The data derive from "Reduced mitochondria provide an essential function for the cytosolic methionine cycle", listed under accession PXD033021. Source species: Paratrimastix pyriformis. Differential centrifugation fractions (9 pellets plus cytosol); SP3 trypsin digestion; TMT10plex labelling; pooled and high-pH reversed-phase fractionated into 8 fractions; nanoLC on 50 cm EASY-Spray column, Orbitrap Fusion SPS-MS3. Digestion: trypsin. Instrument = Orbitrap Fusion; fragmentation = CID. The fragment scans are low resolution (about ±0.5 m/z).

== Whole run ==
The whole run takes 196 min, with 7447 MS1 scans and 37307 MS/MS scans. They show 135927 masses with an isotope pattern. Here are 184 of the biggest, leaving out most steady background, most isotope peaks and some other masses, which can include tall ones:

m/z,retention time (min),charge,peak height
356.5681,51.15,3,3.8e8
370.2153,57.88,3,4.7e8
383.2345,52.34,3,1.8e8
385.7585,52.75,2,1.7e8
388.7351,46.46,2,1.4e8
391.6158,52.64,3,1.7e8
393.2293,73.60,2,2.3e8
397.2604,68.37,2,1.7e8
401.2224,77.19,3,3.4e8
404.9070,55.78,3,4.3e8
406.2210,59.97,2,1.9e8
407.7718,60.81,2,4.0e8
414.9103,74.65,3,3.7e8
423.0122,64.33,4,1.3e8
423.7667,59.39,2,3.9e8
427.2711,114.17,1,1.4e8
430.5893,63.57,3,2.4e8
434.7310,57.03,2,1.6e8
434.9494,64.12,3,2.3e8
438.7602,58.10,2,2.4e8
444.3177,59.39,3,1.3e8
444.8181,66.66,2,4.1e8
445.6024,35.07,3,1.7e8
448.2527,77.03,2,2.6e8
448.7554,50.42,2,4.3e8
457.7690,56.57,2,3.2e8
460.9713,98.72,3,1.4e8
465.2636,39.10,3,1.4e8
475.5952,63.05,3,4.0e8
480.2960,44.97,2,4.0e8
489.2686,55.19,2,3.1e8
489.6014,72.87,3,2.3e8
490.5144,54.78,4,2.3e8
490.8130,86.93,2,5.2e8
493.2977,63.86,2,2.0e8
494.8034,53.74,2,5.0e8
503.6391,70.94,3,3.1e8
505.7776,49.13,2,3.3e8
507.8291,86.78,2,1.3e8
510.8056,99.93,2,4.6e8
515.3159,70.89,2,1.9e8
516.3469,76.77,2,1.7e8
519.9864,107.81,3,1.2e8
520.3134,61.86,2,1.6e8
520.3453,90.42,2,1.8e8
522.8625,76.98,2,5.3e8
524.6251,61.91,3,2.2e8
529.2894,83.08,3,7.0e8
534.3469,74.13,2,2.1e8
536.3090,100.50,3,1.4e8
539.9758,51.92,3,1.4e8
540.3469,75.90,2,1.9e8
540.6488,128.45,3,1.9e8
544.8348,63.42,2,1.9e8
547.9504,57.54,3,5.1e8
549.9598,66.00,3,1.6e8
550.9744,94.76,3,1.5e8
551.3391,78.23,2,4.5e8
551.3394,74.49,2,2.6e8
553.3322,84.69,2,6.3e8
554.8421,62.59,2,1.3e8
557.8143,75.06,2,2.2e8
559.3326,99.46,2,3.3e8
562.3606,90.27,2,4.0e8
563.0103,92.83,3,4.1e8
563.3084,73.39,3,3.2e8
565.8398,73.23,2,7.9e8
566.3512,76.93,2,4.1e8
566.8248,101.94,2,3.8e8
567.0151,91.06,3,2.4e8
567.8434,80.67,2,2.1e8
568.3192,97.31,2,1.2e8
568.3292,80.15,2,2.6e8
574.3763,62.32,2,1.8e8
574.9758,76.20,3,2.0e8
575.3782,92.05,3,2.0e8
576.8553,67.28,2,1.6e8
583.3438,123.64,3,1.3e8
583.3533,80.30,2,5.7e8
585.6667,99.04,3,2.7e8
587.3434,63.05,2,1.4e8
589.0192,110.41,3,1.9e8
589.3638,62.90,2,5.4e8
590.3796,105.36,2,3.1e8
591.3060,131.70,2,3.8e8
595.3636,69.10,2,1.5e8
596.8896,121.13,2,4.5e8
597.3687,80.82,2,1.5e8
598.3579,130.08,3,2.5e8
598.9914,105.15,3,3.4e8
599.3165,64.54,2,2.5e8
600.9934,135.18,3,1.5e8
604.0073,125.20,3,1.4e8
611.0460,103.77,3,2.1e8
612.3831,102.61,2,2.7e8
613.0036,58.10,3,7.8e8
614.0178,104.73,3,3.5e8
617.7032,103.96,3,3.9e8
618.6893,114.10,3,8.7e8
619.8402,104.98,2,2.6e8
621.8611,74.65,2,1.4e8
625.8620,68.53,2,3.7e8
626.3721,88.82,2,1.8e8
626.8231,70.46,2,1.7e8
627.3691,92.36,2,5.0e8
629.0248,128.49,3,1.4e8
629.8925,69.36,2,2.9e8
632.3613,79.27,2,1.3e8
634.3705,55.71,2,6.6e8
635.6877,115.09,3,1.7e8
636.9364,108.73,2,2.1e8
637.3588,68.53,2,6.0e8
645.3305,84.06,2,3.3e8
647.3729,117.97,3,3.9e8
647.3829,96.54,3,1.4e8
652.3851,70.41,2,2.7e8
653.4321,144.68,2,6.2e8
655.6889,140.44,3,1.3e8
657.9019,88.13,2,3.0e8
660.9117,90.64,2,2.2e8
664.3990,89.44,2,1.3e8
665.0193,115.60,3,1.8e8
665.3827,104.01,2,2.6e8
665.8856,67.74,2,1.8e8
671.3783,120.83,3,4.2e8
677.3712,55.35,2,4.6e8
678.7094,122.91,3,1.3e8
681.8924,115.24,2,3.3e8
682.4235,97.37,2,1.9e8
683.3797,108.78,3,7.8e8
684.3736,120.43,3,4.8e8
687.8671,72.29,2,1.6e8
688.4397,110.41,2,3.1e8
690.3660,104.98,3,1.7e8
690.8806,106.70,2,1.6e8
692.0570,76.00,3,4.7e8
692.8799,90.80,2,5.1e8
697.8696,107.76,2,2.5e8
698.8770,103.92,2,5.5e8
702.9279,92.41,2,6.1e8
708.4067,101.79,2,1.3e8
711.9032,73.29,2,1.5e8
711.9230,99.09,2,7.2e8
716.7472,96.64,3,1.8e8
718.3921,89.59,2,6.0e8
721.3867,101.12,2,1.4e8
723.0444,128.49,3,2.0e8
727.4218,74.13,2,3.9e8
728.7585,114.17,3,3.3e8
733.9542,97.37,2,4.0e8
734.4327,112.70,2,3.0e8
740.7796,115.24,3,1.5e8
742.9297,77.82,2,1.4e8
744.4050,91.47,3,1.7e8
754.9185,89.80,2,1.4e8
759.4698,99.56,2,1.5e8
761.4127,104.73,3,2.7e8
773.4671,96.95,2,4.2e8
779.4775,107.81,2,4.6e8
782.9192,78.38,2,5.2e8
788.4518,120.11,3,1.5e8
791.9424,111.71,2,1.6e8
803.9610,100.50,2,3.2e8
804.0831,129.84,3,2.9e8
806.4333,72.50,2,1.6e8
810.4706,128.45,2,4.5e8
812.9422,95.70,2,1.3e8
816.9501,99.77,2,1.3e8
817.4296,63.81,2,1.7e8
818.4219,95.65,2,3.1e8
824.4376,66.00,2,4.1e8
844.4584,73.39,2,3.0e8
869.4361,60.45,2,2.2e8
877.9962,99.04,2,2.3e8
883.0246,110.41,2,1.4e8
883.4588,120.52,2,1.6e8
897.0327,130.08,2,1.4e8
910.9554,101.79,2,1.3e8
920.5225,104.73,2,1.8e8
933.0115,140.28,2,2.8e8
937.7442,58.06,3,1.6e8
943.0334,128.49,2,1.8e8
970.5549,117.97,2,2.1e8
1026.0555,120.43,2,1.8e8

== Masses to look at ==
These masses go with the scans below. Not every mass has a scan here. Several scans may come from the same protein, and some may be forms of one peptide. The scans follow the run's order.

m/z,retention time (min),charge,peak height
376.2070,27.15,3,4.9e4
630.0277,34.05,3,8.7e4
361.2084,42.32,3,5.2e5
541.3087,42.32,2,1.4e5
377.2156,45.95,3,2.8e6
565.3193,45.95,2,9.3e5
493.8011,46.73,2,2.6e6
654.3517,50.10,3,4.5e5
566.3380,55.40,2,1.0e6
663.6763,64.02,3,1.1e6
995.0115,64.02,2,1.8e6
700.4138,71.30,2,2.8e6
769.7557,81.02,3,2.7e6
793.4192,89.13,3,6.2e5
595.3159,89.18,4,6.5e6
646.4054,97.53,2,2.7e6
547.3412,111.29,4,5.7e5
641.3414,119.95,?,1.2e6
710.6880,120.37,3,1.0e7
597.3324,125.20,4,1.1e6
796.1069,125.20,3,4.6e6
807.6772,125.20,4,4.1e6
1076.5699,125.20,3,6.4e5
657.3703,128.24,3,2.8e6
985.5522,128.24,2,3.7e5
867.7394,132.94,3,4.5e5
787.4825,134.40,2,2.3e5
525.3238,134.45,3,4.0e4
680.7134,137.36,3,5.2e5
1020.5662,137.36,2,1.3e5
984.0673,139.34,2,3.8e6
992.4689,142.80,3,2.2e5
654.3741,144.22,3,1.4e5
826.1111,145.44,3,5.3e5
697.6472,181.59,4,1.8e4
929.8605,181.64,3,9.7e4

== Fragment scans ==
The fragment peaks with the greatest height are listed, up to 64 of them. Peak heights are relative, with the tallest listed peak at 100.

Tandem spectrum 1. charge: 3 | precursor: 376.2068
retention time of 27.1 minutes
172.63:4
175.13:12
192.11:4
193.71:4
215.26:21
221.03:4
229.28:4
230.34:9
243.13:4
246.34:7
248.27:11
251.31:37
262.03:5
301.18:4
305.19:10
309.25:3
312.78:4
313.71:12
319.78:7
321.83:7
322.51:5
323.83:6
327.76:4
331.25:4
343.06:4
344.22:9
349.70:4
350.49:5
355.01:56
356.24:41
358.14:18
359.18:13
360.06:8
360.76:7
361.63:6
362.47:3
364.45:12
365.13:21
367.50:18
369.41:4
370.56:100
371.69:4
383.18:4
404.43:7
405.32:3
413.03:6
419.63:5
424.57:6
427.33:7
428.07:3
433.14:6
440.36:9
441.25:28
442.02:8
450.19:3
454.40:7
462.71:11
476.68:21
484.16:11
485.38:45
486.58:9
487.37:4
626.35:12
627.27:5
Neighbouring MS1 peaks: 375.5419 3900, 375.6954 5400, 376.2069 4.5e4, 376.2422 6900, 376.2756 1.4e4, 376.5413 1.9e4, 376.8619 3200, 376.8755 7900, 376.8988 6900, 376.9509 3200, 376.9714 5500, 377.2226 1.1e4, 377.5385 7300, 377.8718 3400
Annotation: y1 +R = 175.13, y3 +HA = 383.18, y4 +G = 440.36, y5 +W = 626.35, y5 2+ = 313.71, b2 2+ +[+229.1629]-RD = 251.31, b3 2+ +W = 344.22, b5 2+ +GH = 441.25, b6 2+ +A = 476.68, y3-H2O = 365.13, parent-H2O 3+ = 370.56, y5 M+1 = 627.27
Proposed peptides: {"[+229.1629]-RDWGHAR": "98%"}

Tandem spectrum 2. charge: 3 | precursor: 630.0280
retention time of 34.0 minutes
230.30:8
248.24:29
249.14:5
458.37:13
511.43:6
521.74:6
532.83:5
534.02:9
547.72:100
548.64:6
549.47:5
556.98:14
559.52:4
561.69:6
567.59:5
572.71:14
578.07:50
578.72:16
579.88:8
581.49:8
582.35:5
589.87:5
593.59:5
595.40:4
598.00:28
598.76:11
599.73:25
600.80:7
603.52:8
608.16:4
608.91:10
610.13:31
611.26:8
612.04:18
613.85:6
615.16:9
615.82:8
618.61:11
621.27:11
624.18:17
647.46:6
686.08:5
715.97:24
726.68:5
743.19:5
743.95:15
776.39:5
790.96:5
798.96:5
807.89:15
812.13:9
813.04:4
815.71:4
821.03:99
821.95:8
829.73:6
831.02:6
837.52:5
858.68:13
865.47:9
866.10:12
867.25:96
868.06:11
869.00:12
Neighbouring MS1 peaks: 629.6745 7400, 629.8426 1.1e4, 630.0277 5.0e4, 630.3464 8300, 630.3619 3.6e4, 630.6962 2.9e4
Annotation: nothing assigned
Proposed peptides: no peptide assigned

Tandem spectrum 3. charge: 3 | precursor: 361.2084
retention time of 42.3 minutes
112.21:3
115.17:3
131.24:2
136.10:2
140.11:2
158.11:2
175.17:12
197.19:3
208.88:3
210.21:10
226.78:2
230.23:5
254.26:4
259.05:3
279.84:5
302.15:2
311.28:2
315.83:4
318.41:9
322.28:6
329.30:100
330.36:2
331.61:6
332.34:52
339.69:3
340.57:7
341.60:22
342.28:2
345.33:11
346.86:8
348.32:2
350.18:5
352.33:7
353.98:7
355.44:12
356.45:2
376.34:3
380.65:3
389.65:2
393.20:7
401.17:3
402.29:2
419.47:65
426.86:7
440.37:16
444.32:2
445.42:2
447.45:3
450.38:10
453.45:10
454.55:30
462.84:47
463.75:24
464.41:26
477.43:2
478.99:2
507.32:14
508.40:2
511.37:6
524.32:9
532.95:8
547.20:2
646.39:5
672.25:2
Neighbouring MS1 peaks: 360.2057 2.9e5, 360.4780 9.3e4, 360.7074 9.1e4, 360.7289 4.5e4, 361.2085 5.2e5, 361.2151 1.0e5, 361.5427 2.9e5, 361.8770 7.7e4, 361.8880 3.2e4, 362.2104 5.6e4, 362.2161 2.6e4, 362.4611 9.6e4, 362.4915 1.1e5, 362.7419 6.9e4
Annotation: y1 +R = 175.17, y2 +F = 322.28, y3 +P = 419.47, y3 2+ = 210.21, y6 2+ +GGR = 345.33, b1 +[+229.1629]-Y = 393.20, b2 +G = 450.38, b3 +G = 507.32, b4 2+ +R = 332.34, b6 2+ +PF = 454.55, parent-H2O 3+ = 355.44, b3 M+1 = 508.40
Proposed peptides: {"[+229.1629]-YGGRPFR": "99%"}

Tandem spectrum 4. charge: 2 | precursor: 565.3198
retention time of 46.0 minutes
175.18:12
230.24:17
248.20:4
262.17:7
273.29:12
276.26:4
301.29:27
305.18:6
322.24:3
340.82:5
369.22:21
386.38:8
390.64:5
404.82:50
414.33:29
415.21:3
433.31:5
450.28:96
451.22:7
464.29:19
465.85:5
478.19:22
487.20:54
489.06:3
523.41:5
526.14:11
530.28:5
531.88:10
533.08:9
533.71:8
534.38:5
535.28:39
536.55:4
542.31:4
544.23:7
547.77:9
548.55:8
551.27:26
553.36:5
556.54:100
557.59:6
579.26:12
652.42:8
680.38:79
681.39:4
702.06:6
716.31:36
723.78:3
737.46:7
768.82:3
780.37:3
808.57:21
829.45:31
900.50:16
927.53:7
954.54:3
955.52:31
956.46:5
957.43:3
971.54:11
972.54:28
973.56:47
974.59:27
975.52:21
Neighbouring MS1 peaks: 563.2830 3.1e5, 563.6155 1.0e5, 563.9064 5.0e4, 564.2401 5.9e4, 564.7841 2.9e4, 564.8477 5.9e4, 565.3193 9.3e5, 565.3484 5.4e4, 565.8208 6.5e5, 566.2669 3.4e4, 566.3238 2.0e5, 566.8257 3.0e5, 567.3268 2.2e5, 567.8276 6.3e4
Annotation: y1 +R = 175.18, y2 +F = 322.24, y4 +GA = 450.28, y5 +E = 579.26, y6 +H = 716.31, y7 +L = 829.45, b1 +[+229.1629]-A = 301.29, b2 +L = 414.33, b3 +H = 551.27, b4 +E = 680.38, b5 +G = 737.46, b5 2+ = 369.22, b6 +A = 808.57, b6 2+ = 404.82, b7 +F = 955.52, y2-NH3 = 305.18, y4-NH3 = 433.31, b3-NH3 = 534.38, a1 = 273.29, a2 = 386.38, a3 = 523.41, a4 = 652.42, a7 = 927.53, parent-H2O 2+ = 556.54, y4 M+1 = 451.22, b4 M+1 = 681.39, b7 M+1 = 956.46
Proposed peptides: {"[+229.1629]-ALHEGAFR": "99%"}

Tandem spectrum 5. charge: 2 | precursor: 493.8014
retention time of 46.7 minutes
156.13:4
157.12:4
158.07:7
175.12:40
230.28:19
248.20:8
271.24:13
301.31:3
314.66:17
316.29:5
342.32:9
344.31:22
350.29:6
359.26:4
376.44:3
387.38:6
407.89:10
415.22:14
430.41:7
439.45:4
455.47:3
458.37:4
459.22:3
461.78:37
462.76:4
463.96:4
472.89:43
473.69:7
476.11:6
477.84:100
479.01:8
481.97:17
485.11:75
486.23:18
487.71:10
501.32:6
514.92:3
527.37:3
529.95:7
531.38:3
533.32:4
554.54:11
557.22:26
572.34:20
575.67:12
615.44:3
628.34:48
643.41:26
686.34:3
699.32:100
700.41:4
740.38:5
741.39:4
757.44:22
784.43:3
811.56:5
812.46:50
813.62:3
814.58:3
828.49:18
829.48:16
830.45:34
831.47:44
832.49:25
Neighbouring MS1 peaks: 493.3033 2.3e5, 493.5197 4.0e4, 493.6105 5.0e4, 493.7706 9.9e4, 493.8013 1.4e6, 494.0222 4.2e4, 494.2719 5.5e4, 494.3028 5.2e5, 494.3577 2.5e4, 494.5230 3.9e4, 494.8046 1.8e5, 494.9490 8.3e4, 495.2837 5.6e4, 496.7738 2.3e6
Annotation: y1 +R = 175.12, y3 +AL = 359.26, y5 +AA = 501.32, y6 +A = 572.34, y7 +A = 643.41, b1 +[+229.1629]-N = 344.31, b2 +A = 415.22, b3 +A = 486.23, b4 +A = 557.22, b5 +A = 628.34, b6 +A = 699.32, b7 +L = 812.46, y1-NH3 = 158.07, y2-NH3 = 271.24, a1 = 316.29, a2 = 387.38, a3 = 458.37, a7 = 784.43, parent-H2O 2+ = 485.11, b6 M+1 = 700.41, b7 M+1 = 813.62
Proposed peptides: {"[+229.1629]-NAAAAALR": "99%"}

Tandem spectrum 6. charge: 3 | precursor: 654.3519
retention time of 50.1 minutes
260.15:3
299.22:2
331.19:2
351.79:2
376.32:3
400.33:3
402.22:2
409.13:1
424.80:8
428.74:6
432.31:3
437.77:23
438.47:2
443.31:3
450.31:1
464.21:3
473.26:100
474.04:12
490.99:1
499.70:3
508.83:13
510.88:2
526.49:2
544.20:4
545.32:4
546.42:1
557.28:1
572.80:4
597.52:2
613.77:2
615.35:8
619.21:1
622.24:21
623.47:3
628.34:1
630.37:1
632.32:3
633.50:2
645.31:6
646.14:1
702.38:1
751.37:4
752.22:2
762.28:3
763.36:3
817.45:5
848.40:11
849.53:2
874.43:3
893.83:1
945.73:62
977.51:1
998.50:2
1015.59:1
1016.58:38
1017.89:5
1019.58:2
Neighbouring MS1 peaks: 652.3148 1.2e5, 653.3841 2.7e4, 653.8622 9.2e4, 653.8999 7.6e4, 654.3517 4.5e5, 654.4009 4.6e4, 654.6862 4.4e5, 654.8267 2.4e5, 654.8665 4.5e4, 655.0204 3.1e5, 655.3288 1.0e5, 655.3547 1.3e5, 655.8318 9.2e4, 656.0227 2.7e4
Annotation: y8 = 848.40, y8 2+ = 424.80, y12 2+ = 572.80, b3 +[+229.1629]-AAA = 443.31, b5 +TA = 615.35, b7 +SD = 817.45, b8 +G = 874.43, b8 2+ = 437.77, y9 2+ or b9 2+ = 473.26, y10 2+ or b10 2+ = 508.83, y9 or b9 = 945.73, y10 or b10 = 1016.58, y8 M+1 = 849.53
Proposed peptides: {"[+229.1629]-AAATASDGAAPPPSHAALR": "99%"}

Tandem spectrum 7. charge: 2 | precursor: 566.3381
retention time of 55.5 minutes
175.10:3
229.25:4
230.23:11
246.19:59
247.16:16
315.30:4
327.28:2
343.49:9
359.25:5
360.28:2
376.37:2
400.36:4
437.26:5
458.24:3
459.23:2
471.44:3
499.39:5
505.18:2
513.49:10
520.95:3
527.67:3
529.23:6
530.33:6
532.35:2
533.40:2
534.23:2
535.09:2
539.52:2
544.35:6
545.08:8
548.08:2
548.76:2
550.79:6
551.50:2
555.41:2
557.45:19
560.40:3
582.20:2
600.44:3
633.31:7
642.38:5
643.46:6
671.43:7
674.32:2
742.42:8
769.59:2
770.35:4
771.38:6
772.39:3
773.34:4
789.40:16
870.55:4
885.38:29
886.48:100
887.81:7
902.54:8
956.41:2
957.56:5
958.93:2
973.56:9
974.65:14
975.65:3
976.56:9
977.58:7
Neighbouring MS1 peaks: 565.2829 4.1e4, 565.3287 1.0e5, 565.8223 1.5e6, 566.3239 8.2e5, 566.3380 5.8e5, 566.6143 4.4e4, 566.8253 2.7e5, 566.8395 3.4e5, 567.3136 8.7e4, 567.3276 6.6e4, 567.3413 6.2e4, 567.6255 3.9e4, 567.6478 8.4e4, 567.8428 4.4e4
Annotation: y1 +R = 175.10, y6 = 633.31, y8 +GV = 789.40, b2 +[+229.1629]-LG = 400.36, b3 +V = 499.39, b4 +T = 600.44, b5 +A = 671.43, b6 +A = 742.42, b7 +Q = 870.55, b8 +S = 957.56, y8-H2O = 771.38, a1 = 315.30, a3 = 471.44, a5 = 643.46, parent-H2O 2+ = 557.45
Proposed peptides: {"[+229.1629]-LGVTAAQSR": "95%"}

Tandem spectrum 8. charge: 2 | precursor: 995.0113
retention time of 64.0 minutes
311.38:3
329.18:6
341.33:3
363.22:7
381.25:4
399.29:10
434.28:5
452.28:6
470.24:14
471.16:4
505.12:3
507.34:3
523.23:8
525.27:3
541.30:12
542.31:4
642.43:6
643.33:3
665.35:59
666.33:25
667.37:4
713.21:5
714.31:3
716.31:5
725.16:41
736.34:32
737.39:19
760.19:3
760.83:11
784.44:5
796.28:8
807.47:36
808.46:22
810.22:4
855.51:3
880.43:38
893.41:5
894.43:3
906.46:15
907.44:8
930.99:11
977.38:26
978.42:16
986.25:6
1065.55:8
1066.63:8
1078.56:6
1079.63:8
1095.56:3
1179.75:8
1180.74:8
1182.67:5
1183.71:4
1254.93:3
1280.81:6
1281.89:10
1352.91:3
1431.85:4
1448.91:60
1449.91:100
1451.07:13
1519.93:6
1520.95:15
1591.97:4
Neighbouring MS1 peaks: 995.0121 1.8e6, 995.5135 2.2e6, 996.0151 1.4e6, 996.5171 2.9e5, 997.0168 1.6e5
Annotation: y5 = 665.35, y6 +A = 736.34, y7 +A = 807.47, y8 +V = 906.46, y9 +A = 977.38, y10 +T = 1078.56, y11 +T = 1179.75, y12 +T = 1280.81, y14 +PA = 1448.91, y14 2+ = 725.16, y15 +A = 1519.93, y15 2+ = 760.83, y16 2+ +A = 796.28, y18 2+ +PA = 880.43, y19 2+ +T = 930.99, b4 = 399.29, b5 +A = 470.24, b6 +A = 541.30, b13 = 1182.67, b4-H2O = 381.25, b5-H2O = 452.28, b6-H2O = 523.23, b10-H2O = 893.41, b12-H2O = 1065.55, parent-H2O 2+ = 986.25, b5 M+1 = 471.16, b6 M+1 = 542.31, y5 M+1 = 666.33, y6 M+1 = 737.39, y7 M+1 = 808.46, b10-H2O M+1 = 894.43, y8 M+1 = 907.44, y9 M+1 = 978.42, b13 M+1 = 1183.71
Proposed peptides: {"[+42.0106]-STPAAAPATTTAVAAPQQHR": "99%"}

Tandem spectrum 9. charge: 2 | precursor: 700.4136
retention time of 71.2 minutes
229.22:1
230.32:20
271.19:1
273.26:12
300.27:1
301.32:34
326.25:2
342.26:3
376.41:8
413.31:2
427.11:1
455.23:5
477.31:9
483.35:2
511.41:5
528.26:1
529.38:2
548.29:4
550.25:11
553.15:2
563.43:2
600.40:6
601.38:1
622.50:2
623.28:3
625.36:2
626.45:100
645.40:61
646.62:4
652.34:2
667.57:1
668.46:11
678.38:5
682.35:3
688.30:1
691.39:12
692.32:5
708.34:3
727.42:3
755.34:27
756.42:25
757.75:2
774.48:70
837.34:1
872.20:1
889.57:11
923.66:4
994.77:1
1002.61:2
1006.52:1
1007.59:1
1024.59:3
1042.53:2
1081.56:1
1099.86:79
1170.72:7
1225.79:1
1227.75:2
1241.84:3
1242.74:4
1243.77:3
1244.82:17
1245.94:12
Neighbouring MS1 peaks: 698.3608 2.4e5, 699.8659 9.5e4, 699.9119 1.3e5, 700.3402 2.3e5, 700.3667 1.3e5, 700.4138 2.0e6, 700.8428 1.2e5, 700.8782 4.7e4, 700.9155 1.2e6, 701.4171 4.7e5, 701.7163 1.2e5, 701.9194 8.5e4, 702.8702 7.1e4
Annotation: y1 +K[+229.1629] = 376.41, y2 +T = 477.31, y3 +A = 548.29, y4 +P = 645.40, y5 +E = 774.48, y6 +D = 889.57, y7 +L = 1002.61, y8 +P = 1099.86, y8 2+ = 550.25, b1 +[+229.1629]-A = 301.32, b3 +PL = 511.41, b4 +D = 626.45, b5 +E = 755.34, b7 +PA = 923.66, b8 +T = 1024.59, a1 = 273.26, a3 = 483.35, a5 = 727.42, parent-H2O 2+ = 691.39
Proposed peptides: {"[+229.1629]-APLDEPATK[+229.1629]": "99%"}

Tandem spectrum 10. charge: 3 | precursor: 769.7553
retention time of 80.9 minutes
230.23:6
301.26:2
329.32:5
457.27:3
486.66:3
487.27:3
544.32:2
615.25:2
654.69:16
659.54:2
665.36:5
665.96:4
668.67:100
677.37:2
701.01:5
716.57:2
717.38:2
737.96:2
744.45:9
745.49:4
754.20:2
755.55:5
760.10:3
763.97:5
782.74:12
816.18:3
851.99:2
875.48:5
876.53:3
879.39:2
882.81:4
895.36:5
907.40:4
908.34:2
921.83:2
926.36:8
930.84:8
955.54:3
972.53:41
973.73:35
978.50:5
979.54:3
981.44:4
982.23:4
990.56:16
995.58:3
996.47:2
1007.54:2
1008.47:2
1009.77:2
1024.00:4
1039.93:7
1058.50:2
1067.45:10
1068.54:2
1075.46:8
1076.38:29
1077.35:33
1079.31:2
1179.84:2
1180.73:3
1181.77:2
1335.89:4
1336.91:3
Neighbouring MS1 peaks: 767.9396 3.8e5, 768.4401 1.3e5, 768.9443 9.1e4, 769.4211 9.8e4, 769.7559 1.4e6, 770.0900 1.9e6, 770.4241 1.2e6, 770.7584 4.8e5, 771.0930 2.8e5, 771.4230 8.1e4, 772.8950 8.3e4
Annotation: y6 = 677.37, y8 +PT = 875.48, y9 +P = 972.53, y10 2+ +K[+229.1629] = 665.36, y11 2+ +A = 701.01, y12 2+ +Y = 782.74, b1 +[+229.1629]-V = 329.32, b2 +Q = 457.27, b3 +S = 544.32, b4 +A = 615.25, b5 +E = 744.45, b6 +Y = 907.40, b7 +A = 978.50, b8 +K[+229.1629] = 1335.89, b8 2+ = 668.67, b11 2+ +PPT = 816.18, b14 2+ +ASA = 930.84, b16 2+ +WS = 1067.45, y9-NH3 = 955.54, a1 = 301.26, y16-H2O 3+ or y16-NH3 3+ = 654.69, b5 M+1 = 745.49, y8 M+1 = 876.53, b6 M+1 = 908.34, b7 M+1 = 979.54, b8 M+1 = 1336.91
Proposed peptides: {"[+229.1629]-VQSAEYAK[+229.1629]PPTASAWSR": "99%"}

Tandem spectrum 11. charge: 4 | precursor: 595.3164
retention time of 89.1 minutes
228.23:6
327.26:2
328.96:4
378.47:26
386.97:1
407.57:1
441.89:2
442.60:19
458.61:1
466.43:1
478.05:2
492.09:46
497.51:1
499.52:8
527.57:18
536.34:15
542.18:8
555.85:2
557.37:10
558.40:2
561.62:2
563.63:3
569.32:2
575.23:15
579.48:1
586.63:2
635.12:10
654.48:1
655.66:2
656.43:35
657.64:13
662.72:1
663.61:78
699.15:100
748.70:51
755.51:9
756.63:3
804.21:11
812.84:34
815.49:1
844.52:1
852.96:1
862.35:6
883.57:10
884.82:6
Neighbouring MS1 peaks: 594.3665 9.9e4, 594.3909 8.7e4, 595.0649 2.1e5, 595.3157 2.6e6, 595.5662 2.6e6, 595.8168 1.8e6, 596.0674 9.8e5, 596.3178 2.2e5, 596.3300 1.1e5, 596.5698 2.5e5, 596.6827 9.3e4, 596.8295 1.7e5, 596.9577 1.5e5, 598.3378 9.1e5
Annotation: y11 2+ = 663.61, y12 2+ +A = 699.15, y13 2+ +V = 748.70, y13 3+ = 499.52, y14 3+ +Q = 542.18, y15 3+ +V = 575.23, b3 +[+229.1629]-DLV = 557.37, b4 +V = 656.43, b5 +V = 755.51, b6 +Q = 883.57, b7 2+ +V = 492.09, b8 2+ +A = 527.57, b9 2+ +G = 555.85, y6 2+ or b5 2+ = 378.47, y11 3+ or b6 2+ = 442.60, y10 2+ or y17-H2O 3+ = 635.12, y14 2+ or b13 2+ = 812.84, b3 M+1 = 558.40, b5 M+1 = 756.63
Proposed peptides: {"[+229.1629]-DLVVVQVAGFQTHGEEQHR": "99%"}

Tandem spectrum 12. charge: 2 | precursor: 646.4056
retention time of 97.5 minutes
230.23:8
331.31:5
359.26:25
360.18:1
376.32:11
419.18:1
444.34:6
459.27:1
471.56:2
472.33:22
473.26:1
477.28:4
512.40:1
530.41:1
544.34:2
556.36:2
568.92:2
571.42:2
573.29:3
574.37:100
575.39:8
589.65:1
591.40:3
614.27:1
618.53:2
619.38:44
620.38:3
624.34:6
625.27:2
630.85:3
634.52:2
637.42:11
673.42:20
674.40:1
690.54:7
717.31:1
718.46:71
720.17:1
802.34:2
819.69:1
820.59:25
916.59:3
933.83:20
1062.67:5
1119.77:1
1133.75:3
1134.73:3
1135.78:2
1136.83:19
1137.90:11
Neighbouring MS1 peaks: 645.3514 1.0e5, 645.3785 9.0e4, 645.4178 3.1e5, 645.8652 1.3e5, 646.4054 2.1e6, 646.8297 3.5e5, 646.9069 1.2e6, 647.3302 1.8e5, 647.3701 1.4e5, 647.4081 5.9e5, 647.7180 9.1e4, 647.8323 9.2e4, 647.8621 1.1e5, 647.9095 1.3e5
Annotation: y1 +K[+229.1629] = 376.32, y2 +T = 477.28, y3 +P = 574.37, y4 +V = 673.42, y5 +F = 820.59, b1 +[+229.1629]-E = 359.26, b2 +I = 472.33, b3 +F = 619.38, b4 +V = 718.46, y3-H2O = 556.36, a1 = 331.31, a2 = 444.34, a3 = 591.40, a4 = 690.54, parent-H2O 2+ = 637.42, b1 M+1 = 360.18, b2 M+1 = 473.26, y3 M+1 = 575.39, b3 M+1 = 620.38, y4 M+1 = 674.40
Proposed peptides: {"[+229.1629]-EIFVPTK[+229.1629]": "99%"}

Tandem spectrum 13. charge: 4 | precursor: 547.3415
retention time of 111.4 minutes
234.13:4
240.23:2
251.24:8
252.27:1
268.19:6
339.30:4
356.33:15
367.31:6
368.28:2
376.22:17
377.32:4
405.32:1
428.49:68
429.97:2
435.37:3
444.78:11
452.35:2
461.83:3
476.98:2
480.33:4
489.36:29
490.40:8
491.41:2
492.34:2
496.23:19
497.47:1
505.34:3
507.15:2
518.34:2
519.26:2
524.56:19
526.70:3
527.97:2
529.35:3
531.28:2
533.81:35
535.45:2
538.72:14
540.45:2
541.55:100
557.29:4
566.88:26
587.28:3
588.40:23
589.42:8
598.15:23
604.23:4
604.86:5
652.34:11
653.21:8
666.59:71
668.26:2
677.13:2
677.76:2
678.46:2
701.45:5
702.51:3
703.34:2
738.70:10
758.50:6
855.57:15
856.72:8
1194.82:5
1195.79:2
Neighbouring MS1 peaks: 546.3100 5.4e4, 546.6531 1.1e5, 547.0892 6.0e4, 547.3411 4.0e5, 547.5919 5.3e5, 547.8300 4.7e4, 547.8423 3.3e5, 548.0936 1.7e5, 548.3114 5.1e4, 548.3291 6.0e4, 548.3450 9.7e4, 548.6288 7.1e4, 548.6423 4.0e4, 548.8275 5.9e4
Annotation: y1 +K[+229.1629] = 376.22, y2 +I = 489.36, y3 +V = 588.40, y4 +I = 701.45, y5 +G = 758.50, y6 +P = 855.57, y6 2+ = 428.49, y12 2+ = 738.70, b4 2+ = 356.33, b8 2+ = 541.55, b9 +L = 1194.82, b9 2+ = 598.15, b10 2+ +H = 666.59, b10 3+ = 444.78, b12 3+ +PG = 496.23, b13 3+ +I = 533.81, b14 3+ +V = 566.88, y1 M+1 = 377.32, y2 M+1 = 490.40, y3 M+1 = 589.42, y4 M+1 = 702.51, y6 M+1 = 856.72, b9 M+1 = 1195.79
Proposed peptides: {"[+229.1629]-LRPDALADLHPGIVIK[+229.1629]": "98%"}

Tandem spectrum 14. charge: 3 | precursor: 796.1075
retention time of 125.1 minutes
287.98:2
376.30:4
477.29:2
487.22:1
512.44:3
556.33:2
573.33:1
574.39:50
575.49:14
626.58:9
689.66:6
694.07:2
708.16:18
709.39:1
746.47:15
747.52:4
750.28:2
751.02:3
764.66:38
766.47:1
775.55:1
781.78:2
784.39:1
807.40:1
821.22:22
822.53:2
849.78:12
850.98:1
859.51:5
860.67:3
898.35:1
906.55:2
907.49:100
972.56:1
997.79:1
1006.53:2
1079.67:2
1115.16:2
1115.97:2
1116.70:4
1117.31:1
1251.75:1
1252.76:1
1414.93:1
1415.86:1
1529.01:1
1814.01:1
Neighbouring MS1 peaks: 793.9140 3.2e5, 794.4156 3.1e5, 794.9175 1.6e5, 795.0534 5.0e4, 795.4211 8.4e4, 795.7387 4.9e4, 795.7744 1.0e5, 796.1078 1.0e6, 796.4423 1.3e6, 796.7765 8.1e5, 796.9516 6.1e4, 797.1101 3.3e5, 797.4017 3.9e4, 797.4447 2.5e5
Annotation: y1 +K[+229.1629] = 376.30, y2 +T = 477.29, y3 +P = 574.39, y5 +GD = 746.47, y6 +L = 859.51, b8 = 1251.75, b8 2+ = 626.58, b9 2+ +Y = 708.16, b10 2+ +L = 764.66, b11 2+ +L = 821.22, b12 2+ +G = 849.78, y3 M+1 = 575.49, y5 M+1 = 747.52, y6 M+1 = 860.67
Proposed peptides: {"[+229.1629]-YFRPTEVEYLLGDPTK[+229.1629]": "99%"}

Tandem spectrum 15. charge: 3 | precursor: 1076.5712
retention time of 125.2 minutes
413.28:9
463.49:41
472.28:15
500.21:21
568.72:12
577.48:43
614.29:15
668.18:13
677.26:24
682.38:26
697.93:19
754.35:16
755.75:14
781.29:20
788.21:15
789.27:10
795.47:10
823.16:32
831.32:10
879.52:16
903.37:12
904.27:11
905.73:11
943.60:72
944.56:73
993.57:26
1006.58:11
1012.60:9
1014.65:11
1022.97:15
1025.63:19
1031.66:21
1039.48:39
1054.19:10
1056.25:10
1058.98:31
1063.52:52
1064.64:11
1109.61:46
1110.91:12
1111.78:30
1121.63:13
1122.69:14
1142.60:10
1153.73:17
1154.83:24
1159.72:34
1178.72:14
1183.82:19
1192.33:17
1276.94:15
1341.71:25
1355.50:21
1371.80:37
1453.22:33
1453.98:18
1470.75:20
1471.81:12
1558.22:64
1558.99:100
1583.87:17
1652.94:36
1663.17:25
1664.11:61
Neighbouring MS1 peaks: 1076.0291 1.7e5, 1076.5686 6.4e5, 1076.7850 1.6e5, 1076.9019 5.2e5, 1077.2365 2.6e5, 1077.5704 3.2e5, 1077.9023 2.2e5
Annotation: y6 = 677.26, y9 +LTD = 1006.58, y10 +D = 1121.63, y12 +YG = 1341.71, y13 +E = 1470.75, y14 +L = 1583.87, y18 2+ = 1022.97, b3 +[+229.1629]-RLD = 614.29, b8 = 1183.82, b10 2+ +PN = 697.93, b12 2+ +LH = 823.16, b13 2+ +L = 879.52, b15 2+ +EY = 1025.63, b16 2+ +G = 1054.19, b17 2+ +D = 1111.78, y20 3+ or b11 2+ = 754.35, y11 or y21-NH3 2+ = 1178.72, y13 M+1 = 1471.81
Proposed peptides: {"[+229.1629]-RLDQLLTNPNLHLEYGDLTDSSNLTR": "90%"}

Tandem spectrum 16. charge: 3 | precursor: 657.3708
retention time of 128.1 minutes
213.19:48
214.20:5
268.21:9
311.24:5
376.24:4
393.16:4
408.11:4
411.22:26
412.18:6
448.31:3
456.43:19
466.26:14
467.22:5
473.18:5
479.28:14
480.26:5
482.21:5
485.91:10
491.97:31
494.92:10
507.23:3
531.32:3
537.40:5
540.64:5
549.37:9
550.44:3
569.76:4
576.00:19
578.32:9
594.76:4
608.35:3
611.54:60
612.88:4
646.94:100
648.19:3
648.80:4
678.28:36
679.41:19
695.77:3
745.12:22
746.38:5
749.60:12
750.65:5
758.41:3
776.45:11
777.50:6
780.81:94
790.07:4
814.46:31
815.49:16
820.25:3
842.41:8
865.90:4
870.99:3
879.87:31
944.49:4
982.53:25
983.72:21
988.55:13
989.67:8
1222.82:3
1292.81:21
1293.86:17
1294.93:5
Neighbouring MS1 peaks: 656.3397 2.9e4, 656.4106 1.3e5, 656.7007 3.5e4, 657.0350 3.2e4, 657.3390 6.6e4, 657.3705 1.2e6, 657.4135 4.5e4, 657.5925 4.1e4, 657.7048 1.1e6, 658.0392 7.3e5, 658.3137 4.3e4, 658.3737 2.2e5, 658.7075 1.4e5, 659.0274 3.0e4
Annotation: y2 +PP = 213.19, y4 +PT = 411.22, y5 +A = 482.21, y7 +PV = 678.28, y8 +A = 749.60, y11 +PAA = 988.55, b2 +[+229.1629]-FA = 448.31, b3 +T = 549.37, b6 +PPA = 814.46, b7 2+ +P = 456.43, b8 +A = 982.53, b8 2+ = 491.97, b10 2+ +PA = 576.00, b11 2+ +A = 611.54, b12 +A = 1292.81, b12 2+ = 646.94, b14 2+ +PV = 745.12, b15 2+ +A = 780.81, b17 2+ +PT = 879.87, y4-H2O = 393.16, y11-H2O 2+ = 485.91, y4 M+1 = 412.18, b3 M+1 = 550.44, y7 M+1 = 679.41, y8 M+1 = 750.65, b6 M+1 = 815.49, y11 M+1 = 989.67, b12 M+1 = 1293.86
Proposed peptides: {"[+229.1629]-FATPPAPAPAAAPVAPTPP": "99%"}

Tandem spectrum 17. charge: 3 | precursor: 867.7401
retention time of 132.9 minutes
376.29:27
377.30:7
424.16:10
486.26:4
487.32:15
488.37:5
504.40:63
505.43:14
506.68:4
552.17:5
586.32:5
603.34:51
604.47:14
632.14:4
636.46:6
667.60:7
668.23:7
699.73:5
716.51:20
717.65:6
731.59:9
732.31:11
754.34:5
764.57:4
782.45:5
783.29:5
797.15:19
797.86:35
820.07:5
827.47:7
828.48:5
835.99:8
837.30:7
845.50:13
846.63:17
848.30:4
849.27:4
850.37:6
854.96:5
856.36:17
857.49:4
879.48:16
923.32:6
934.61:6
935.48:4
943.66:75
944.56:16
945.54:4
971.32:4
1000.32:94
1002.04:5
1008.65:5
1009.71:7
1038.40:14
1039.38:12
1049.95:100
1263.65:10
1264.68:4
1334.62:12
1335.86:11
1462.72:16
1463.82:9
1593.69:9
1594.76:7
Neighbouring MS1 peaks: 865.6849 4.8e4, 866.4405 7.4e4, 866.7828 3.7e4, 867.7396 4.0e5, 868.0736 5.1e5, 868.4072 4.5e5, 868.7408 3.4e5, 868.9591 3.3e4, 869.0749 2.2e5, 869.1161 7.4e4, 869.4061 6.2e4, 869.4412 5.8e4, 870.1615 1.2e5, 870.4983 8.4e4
Annotation: y1 +K[+229.1629] = 376.29, y2 +Q = 504.40, y3 +V = 603.34, y4 +I = 716.51, y5 +E = 845.50, y6 +Y = 1008.65, y11 2+ = 782.45, b7 = 923.32, b8 +D = 1038.40, b10 +PQ = 1263.65, b11 +A = 1334.62, b12 +Q = 1462.72, b12 2+ = 731.59, b13 +M = 1593.69, b13 2+ = 797.15, b15 2+ +YE = 943.66, b16 2+ +I = 1000.32, y2-H2O = 486.26, y2-NH3 = 487.32, y3-NH3 = 586.32, y5-H2O = 827.47, y1 M+1 = 377.30, y2-NH3 M+1 = 488.37, y2 M+1 = 505.43, y3 M+1 = 604.47, y4 M+1 = 717.65, b10 M+1 = 1264.68, b12 M+1 = 1463.82, b13 M+1 = 1594.76
Proposed peptides: {"[+42.0106]-MMMTDDRDPQAQMYEIVQK[+229.1629]": "99%"}

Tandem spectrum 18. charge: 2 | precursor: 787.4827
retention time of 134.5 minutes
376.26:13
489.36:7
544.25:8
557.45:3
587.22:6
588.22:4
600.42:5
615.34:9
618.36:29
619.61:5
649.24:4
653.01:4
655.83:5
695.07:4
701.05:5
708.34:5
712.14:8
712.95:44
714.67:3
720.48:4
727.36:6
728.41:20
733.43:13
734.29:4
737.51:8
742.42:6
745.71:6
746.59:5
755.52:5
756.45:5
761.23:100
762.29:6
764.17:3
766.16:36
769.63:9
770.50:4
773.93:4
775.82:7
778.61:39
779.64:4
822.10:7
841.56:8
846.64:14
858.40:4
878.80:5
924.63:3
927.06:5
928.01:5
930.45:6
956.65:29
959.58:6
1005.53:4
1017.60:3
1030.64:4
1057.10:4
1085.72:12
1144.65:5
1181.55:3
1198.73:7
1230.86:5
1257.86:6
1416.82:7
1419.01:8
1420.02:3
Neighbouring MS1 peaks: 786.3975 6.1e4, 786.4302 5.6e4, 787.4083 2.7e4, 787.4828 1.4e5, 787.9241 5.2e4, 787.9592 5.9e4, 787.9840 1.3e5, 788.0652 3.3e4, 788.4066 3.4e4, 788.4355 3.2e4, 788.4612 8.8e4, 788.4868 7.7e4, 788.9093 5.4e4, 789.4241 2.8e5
Annotation: y1 +K[+229.1629] = 376.26, y2 +I = 489.36, y3 +E = 618.36, y4 +D = 733.43, y5 +L = 846.64, y6 +L = 959.58, y7 +A = 1030.64, y8 +N = 1144.65, y9 +L = 1257.86, b3 +[+229.1629]-SLN = 544.25, b4 +A = 615.34, b5 +L = 728.41, b6 +L = 841.56, b7 +D = 956.65, b8 +E = 1085.72, b9 +I = 1198.73, y3-H2O = 600.42, parent-H2O 2+ = 778.61, y4 M+1 = 734.29
Proposed peptides: {"[+229.1629]-SLNALLDEIK[+229.1629]": "99%"}

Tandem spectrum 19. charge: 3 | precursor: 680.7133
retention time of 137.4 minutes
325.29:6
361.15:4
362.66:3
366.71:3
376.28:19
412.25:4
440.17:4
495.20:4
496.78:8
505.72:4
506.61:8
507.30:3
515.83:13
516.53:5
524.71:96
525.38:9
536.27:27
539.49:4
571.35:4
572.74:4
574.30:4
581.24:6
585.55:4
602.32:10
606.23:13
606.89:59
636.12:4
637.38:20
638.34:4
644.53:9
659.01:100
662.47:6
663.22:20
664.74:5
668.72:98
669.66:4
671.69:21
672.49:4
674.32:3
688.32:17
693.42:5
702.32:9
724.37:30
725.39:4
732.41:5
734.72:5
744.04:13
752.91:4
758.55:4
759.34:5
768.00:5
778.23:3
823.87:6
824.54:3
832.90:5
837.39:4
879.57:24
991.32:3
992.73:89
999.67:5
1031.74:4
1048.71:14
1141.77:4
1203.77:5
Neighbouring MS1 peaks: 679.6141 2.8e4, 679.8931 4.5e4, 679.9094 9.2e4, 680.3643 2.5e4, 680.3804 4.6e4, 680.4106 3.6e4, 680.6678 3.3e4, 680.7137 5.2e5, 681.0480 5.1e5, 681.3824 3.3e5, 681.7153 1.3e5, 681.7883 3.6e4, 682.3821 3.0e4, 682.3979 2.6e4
Annotation: y1 +K[+229.1629] = 376.28, y2 +C[+57.0215] = 536.27, y3 +T = 637.38, y4 +S = 724.37, y5 +L = 837.39, y7 +PN = 1048.71, y7 2+ = 524.71, y11 2+ = 768.00, b4 = 732.41, b5 +F = 879.57, b6 +L = 992.73, b8 +PN = 1203.77, b8 2+ = 602.32, b9 2+ +L = 659.01, b10 2+ +S = 702.32, y7-H2O 2+ = 515.83, b11-H2O 2+ = 744.04, y3 M+1 = 638.34, y4 M+1 = 725.39
Proposed peptides: {"[+229.1629]-LYPEFLPNLSTC[+57.0215]K[+229.1629]": "99%"}

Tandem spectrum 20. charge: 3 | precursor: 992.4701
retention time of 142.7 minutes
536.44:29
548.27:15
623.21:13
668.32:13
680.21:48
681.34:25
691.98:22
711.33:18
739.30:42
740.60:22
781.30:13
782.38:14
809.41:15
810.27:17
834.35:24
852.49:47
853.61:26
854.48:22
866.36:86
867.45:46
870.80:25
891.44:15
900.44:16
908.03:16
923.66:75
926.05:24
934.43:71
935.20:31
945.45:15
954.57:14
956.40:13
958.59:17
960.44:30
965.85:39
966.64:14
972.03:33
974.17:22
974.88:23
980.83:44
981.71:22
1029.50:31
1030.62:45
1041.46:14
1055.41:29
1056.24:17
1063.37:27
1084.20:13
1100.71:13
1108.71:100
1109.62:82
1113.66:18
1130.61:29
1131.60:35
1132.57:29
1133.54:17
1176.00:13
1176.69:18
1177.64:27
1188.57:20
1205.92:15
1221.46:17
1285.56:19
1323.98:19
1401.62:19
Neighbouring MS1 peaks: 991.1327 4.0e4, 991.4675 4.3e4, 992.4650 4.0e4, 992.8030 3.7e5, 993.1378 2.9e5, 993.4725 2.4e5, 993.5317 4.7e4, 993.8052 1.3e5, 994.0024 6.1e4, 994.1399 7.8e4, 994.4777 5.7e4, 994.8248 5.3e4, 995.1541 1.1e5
Annotation: y4 = 536.44, y5 +S = 623.21, y6 +G = 680.21, y7 +E = 809.41, y8 +G = 866.36, y9 +Y = 1029.50, y10 +F = 1176.69, y16 2+ = 934.43, b4 = 668.32, b5 +A = 739.30, b6 +L = 852.49, b7 +A = 923.66, b9 +AN = 1108.71, b15 2+ = 900.44, b16 2+ +F = 974.17, b17 2+ +Y = 1055.41, b18 2+ +G = 1084.20, b10-NH3 = 1188.57, b15-H2O 2+ = 891.44, b12 2+ or a5 = 711.33, y6 M+1 = 681.34, b6 M+1 = 853.61, y8 M+1 = 867.45, b9 M+1 = 1109.62
Proposed peptides: {"[+229.1629]-AFYGALAANPDTC[+57.0215]AM[+15.9949]FYGEGSFLTR": "99%"}

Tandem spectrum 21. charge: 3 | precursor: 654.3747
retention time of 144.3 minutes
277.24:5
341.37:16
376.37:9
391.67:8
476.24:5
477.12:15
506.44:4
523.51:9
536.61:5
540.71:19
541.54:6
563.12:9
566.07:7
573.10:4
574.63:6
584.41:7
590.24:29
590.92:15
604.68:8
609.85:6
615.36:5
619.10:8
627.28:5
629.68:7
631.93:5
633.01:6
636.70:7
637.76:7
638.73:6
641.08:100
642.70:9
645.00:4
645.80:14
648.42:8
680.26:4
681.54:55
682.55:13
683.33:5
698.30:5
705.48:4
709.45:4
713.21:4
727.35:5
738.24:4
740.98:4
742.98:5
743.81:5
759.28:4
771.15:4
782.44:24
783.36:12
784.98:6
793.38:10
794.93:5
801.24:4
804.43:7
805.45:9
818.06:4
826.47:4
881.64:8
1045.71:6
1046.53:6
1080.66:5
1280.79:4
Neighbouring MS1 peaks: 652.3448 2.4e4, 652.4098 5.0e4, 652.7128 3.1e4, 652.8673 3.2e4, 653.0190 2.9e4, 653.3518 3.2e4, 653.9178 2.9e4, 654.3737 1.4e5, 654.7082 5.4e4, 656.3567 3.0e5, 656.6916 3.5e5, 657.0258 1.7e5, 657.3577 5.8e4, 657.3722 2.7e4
Annotation: y5 = 584.41, y6 +P = 681.54, y6 2+ = 341.37, y7 +T = 782.44, y8 +V = 881.64, b5 = 804.43, b7 +FE = 1080.66, b8 2+ +V = 590.24, b9 +T = 1280.79, b9 2+ = 641.08, b11 2+ +PP = 738.24, parent-H2O 3+ = 648.42, y6 M+1 = 682.55, y7 M+1 = 783.36
Proposed peptides: {"[+229.1629]-LSQVFFEVTPPALQR": "90%"}

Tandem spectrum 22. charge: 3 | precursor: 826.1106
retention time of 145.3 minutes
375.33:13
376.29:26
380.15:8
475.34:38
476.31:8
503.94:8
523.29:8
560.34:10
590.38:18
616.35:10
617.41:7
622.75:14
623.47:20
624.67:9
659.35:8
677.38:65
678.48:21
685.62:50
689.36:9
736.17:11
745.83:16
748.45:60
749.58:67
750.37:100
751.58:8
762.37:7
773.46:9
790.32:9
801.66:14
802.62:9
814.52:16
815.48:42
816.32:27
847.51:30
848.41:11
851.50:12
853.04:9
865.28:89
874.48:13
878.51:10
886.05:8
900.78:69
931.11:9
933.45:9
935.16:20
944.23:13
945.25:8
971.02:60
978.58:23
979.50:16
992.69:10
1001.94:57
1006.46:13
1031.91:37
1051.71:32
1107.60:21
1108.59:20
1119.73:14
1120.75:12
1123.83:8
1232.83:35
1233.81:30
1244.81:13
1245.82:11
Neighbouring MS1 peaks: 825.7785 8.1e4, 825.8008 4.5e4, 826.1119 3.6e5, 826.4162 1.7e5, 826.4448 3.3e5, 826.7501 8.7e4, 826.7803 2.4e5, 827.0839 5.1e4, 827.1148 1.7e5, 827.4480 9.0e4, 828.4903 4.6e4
Annotation: y1 +K[+229.1629] = 376.29, y2 +V = 475.34, y3 +D = 590.38, y4 +S = 677.38, y5 +A = 748.45, y6 +V = 847.51, y7 +M = 978.58, y8 +E = 1107.60, y9 2+ +H = 622.75, y11 2+ +LI = 736.17, y16 2+ = 1031.91, b6 = 878.51, b7 +Q = 1006.46, b7 2+ = 503.94, b8 +L = 1119.73, b9 +I = 1232.83, b10 2+ +H = 685.62, b11 2+ +E = 750.37, b12 2+ +M = 815.48, b13 2+ +V = 865.28, b14 2+ +A = 900.78, b15 2+ +S = 944.23, b16 2+ +D = 1001.94, y4-H2O = 659.35, b15-H2O 2+ = 935.16, b16-H2O 2+ = 992.69, y2 M+1 = 476.31, y4 M+1 = 678.48, y6 M+1 = 848.41, y7 M+1 = 979.50, b8 M+1 = 1120.75, b9 M+1 = 1233.81
Proposed peptides: {"[+229.1629]-PSTSFEQLIHEMVASDVK[+229.1629]": "99%"}

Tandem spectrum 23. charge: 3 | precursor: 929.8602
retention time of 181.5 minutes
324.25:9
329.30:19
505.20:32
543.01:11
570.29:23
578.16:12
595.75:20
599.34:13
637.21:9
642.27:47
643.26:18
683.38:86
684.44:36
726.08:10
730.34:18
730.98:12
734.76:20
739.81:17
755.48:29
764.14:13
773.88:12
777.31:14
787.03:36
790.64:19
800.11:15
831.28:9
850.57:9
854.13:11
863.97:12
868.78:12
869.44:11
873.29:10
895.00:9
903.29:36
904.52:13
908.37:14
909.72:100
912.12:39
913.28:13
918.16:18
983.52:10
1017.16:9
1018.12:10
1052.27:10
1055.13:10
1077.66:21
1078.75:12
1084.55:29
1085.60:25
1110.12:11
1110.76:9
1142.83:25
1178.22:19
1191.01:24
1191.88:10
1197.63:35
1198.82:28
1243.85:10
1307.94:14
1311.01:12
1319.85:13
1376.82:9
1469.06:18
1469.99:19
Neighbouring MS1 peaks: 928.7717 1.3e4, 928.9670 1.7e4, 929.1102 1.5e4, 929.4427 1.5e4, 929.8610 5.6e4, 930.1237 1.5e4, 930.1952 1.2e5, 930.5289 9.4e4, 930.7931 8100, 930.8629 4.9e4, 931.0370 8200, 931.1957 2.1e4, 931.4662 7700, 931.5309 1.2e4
Annotation: y4 = 505.20, y5 +H = 642.27, y6 +I = 755.48, y8 +DL = 983.52, y9 +T = 1084.55, y9 2+ = 543.01, y10 +L = 1197.63, y10 2+ = 599.34, b1 +[+229.1629]-V = 329.30, b4 +LGA = 570.29, b5 +L = 683.38, b7 +PE = 909.72, b9 +PA = 1077.66, b11 +IE = 1319.85, b12 +G = 1376.82, b13 2+ +T = 739.81, b16 2+ +LLT = 903.29, b18 2+ +DL = 1017.16, b14-H2O 2+ = 787.03, y5 M+1 = 643.26, b5 M+1 = 684.44, b9 M+1 = 1078.75, y9 M+1 = 1085.60, y10 M+1 = 1198.82
Proposed peptides: {"[+229.1629]-VLGALPEPAIEGTLLTDLIHAMQR": "99%"}

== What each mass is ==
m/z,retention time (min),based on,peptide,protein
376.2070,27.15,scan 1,[+229.1629]-RDWGHAR,"GDP-mannose 4,6-dehydratase (A0ABQ8US38)"
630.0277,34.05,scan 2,unknown,-
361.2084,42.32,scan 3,[+229.1629]-YGGRPFR,Nuclear transport factor 2 (A0ABQ8UTJ8)
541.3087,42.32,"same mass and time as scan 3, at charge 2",[+229.1629]-YGGRPFR,Nuclear transport factor 2 (A0ABQ8UTJ8)
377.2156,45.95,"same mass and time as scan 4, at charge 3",[+229.1629]-ALHEGAFR,Uncharacterized protein (A0ABQ8UQP6)
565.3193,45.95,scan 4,[+229.1629]-ALHEGAFR,Uncharacterized protein (A0ABQ8UQP6)
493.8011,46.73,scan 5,[+229.1629]-NAAAAALR,Uncharacterized protein (A0ABQ8UQP6)
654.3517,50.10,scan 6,[+229.1629]-AAATASDGAAPPPSHAALR,Vacuolar protein sorting-associated protein 13C (A0ABQ8UUH1)
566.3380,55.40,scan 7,[+229.1629]-LGVTAAQSR,Vacuolar protein sorting-associated protein 13C (A0ABQ8UUH1)
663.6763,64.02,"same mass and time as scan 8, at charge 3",[+42.0106]-STPAAAPATTTAVAAPQQHR,"GDP-mannose 4,6-dehydratase (A0ABQ8US38)"
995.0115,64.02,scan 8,[+42.0106]-STPAAAPATTTAVAAPQQHR,"GDP-mannose 4,6-dehydratase (A0ABQ8US38)"
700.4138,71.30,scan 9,[+229.1629]-APLDEPATK[+229.1629],Ribosomal RNA-processing protein 43 (A0ABQ8UUM0)
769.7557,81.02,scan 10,[+229.1629]-VQSAEYAK[+229.1629]PPTASAWSR,Uncharacterized protein (A0ABQ8UQP6)
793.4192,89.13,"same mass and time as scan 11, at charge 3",[+229.1629]-DLVVVQVAGFQTHGEEQHR,Nuclear transport factor 2 (A0ABQ8UTJ8)
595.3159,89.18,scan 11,[+229.1629]-DLVVVQVAGFQTHGEEQHR,Nuclear transport factor 2 (A0ABQ8UTJ8)
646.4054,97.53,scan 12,[+229.1629]-EIFVPTK[+229.1629],Pre-mRNA processing factor 4 (PRP4)-like domain-containing protein (A0ABQ8UBS9)
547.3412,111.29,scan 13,[+229.1629]-LRPDALADLHPGIVIK[+229.1629],Vacuolar protein sorting-associated protein 13C (A0ABQ8UUH1)
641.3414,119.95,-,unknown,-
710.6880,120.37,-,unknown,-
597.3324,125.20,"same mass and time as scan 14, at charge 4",[+229.1629]-YFRPTEVEYLLGDPTK[+229.1629],"GDP-mannose 4,6-dehydratase (A0ABQ8US38)"
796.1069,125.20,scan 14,[+229.1629]-YFRPTEVEYLLGDPTK[+229.1629],"GDP-mannose 4,6-dehydratase (A0ABQ8US38)"
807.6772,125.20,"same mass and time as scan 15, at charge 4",[+229.1629]-RLDQLLTNPNLHLEYGDLTDSSNLTR,"GDP-mannose 4,6-dehydratase (A0ABQ8US38)"
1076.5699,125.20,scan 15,[+229.1629]-RLDQLLTNPNLHLEYGDLTDSSNLTR,"GDP-mannose 4,6-dehydratase (A0ABQ8US38)"
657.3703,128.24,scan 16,[+229.1629]-FATPPAPAPAAAPVAPTPP,Ribosomal RNA-processing protein 43 (A0ABQ8UUM0)
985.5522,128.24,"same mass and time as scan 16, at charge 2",[+229.1629]-FATPPAPAPAAAPVAPTPP,Ribosomal RNA-processing protein 43 (A0ABQ8UUM0)
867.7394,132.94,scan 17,[+42.0106]-MMMTDDRDPQAQMYEIVQK[+229.1629],Pre-mRNA processing factor 4 (PRP4)-like domain-containing protein (A0ABQ8UBS9)
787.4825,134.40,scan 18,[+229.1629]-SLNALLDEIK[+229.1629],Uncharacterized protein (A0ABQ8UQP6)
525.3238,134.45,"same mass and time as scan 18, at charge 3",[+229.1629]-SLNALLDEIK[+229.1629],Uncharacterized protein (A0ABQ8UQP6)
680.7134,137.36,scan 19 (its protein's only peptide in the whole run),[+229.1629]-LYPEFLPNLSTC[+57.0215]K[+229.1629],NADPH--hemoprotein reductase (A0ABQ8USJ2) (rests on one peptide)
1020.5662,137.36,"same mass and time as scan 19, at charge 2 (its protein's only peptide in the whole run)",[+229.1629]-LYPEFLPNLSTC[+57.0215]K[+229.1629],NADPH--hemoprotein reductase (A0ABQ8USJ2) (rests on one peptide)
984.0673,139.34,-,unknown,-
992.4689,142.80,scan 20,[+229.1629]-AFYGALAANPDTC[+57.0215]AM[+15.9949]FYGEGSFLTR,Nuclear transport factor 2 (A0ABQ8UTJ8)
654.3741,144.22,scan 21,[+229.1629]-LSQVFFEVTPPALQR,Vacuolar protein sorting-associated protein 13C (A0ABQ8UUH1)
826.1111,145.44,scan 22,[+229.1629]-PSTSFEQLIHEMVASDVK[+229.1629],"GDP-mannose 4,6-dehydratase (A0ABQ8US38)"
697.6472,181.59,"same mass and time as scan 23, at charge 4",[+229.1629]-VLGALPEPAIEGTLLTDLIHAMQR,Uncharacterized protein (A0ABQ8UQP6)
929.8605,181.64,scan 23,[+229.1629]-VLGALPEPAIEGTLLTDLIHAMQR,Uncharacterized protein (A0ABQ8UQP6)

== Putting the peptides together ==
- Scans 1, 8, 14, 15 and 22: 5 peptides of GDP-mannose 4,6-dehydratase (PAPYR_3351, A0ABQ8US38). These scans cover residues 2-21, 62-87, 241-247, 317-332 and 341-358 of its 367 residues.
- Scans 3, 11 and 20: 3 peptides of Nuclear transport factor 2 (PAPYR_1340, A0ABQ8UTJ8). These scans cover residues 15-39, 80-98 and 405-411 of its 470 residues.
- Scans 4, 5, 10, 18 and 23: 5 peptides of Uncharacterized protein (PAPYR_3381, A0ABQ8UQP6). These scans cover residues 28-37, 670-686, 915-922, 1163-1186 and 1238-1245 of its 1272 residues.
- Scans 6, 7, 13 and 21: 4 peptides of Vacuolar protein sorting-associated protein 13C (PAPYR_3398, A0ABQ8UUH1). These scans cover residues 43-58, 911-929, 1092-1106 and 1550-1558 of its 2314 residues.
- Scans 9 and 16: 2 peptides of Ribosomal RNA-processing protein 43 (PAPYR_3458, A0ABQ8UUM0). These scans cover residues 94-102 and 333-351 of its 351 residues.
- Scans 12 and 17: 2 peptides of Pre-mRNA processing factor 4 (PRP4)-like domain-containing protein (PAPYR_10437, A0ABQ8UBS9). These scans cover residues 1-19 and 29-35 of its 147 residues.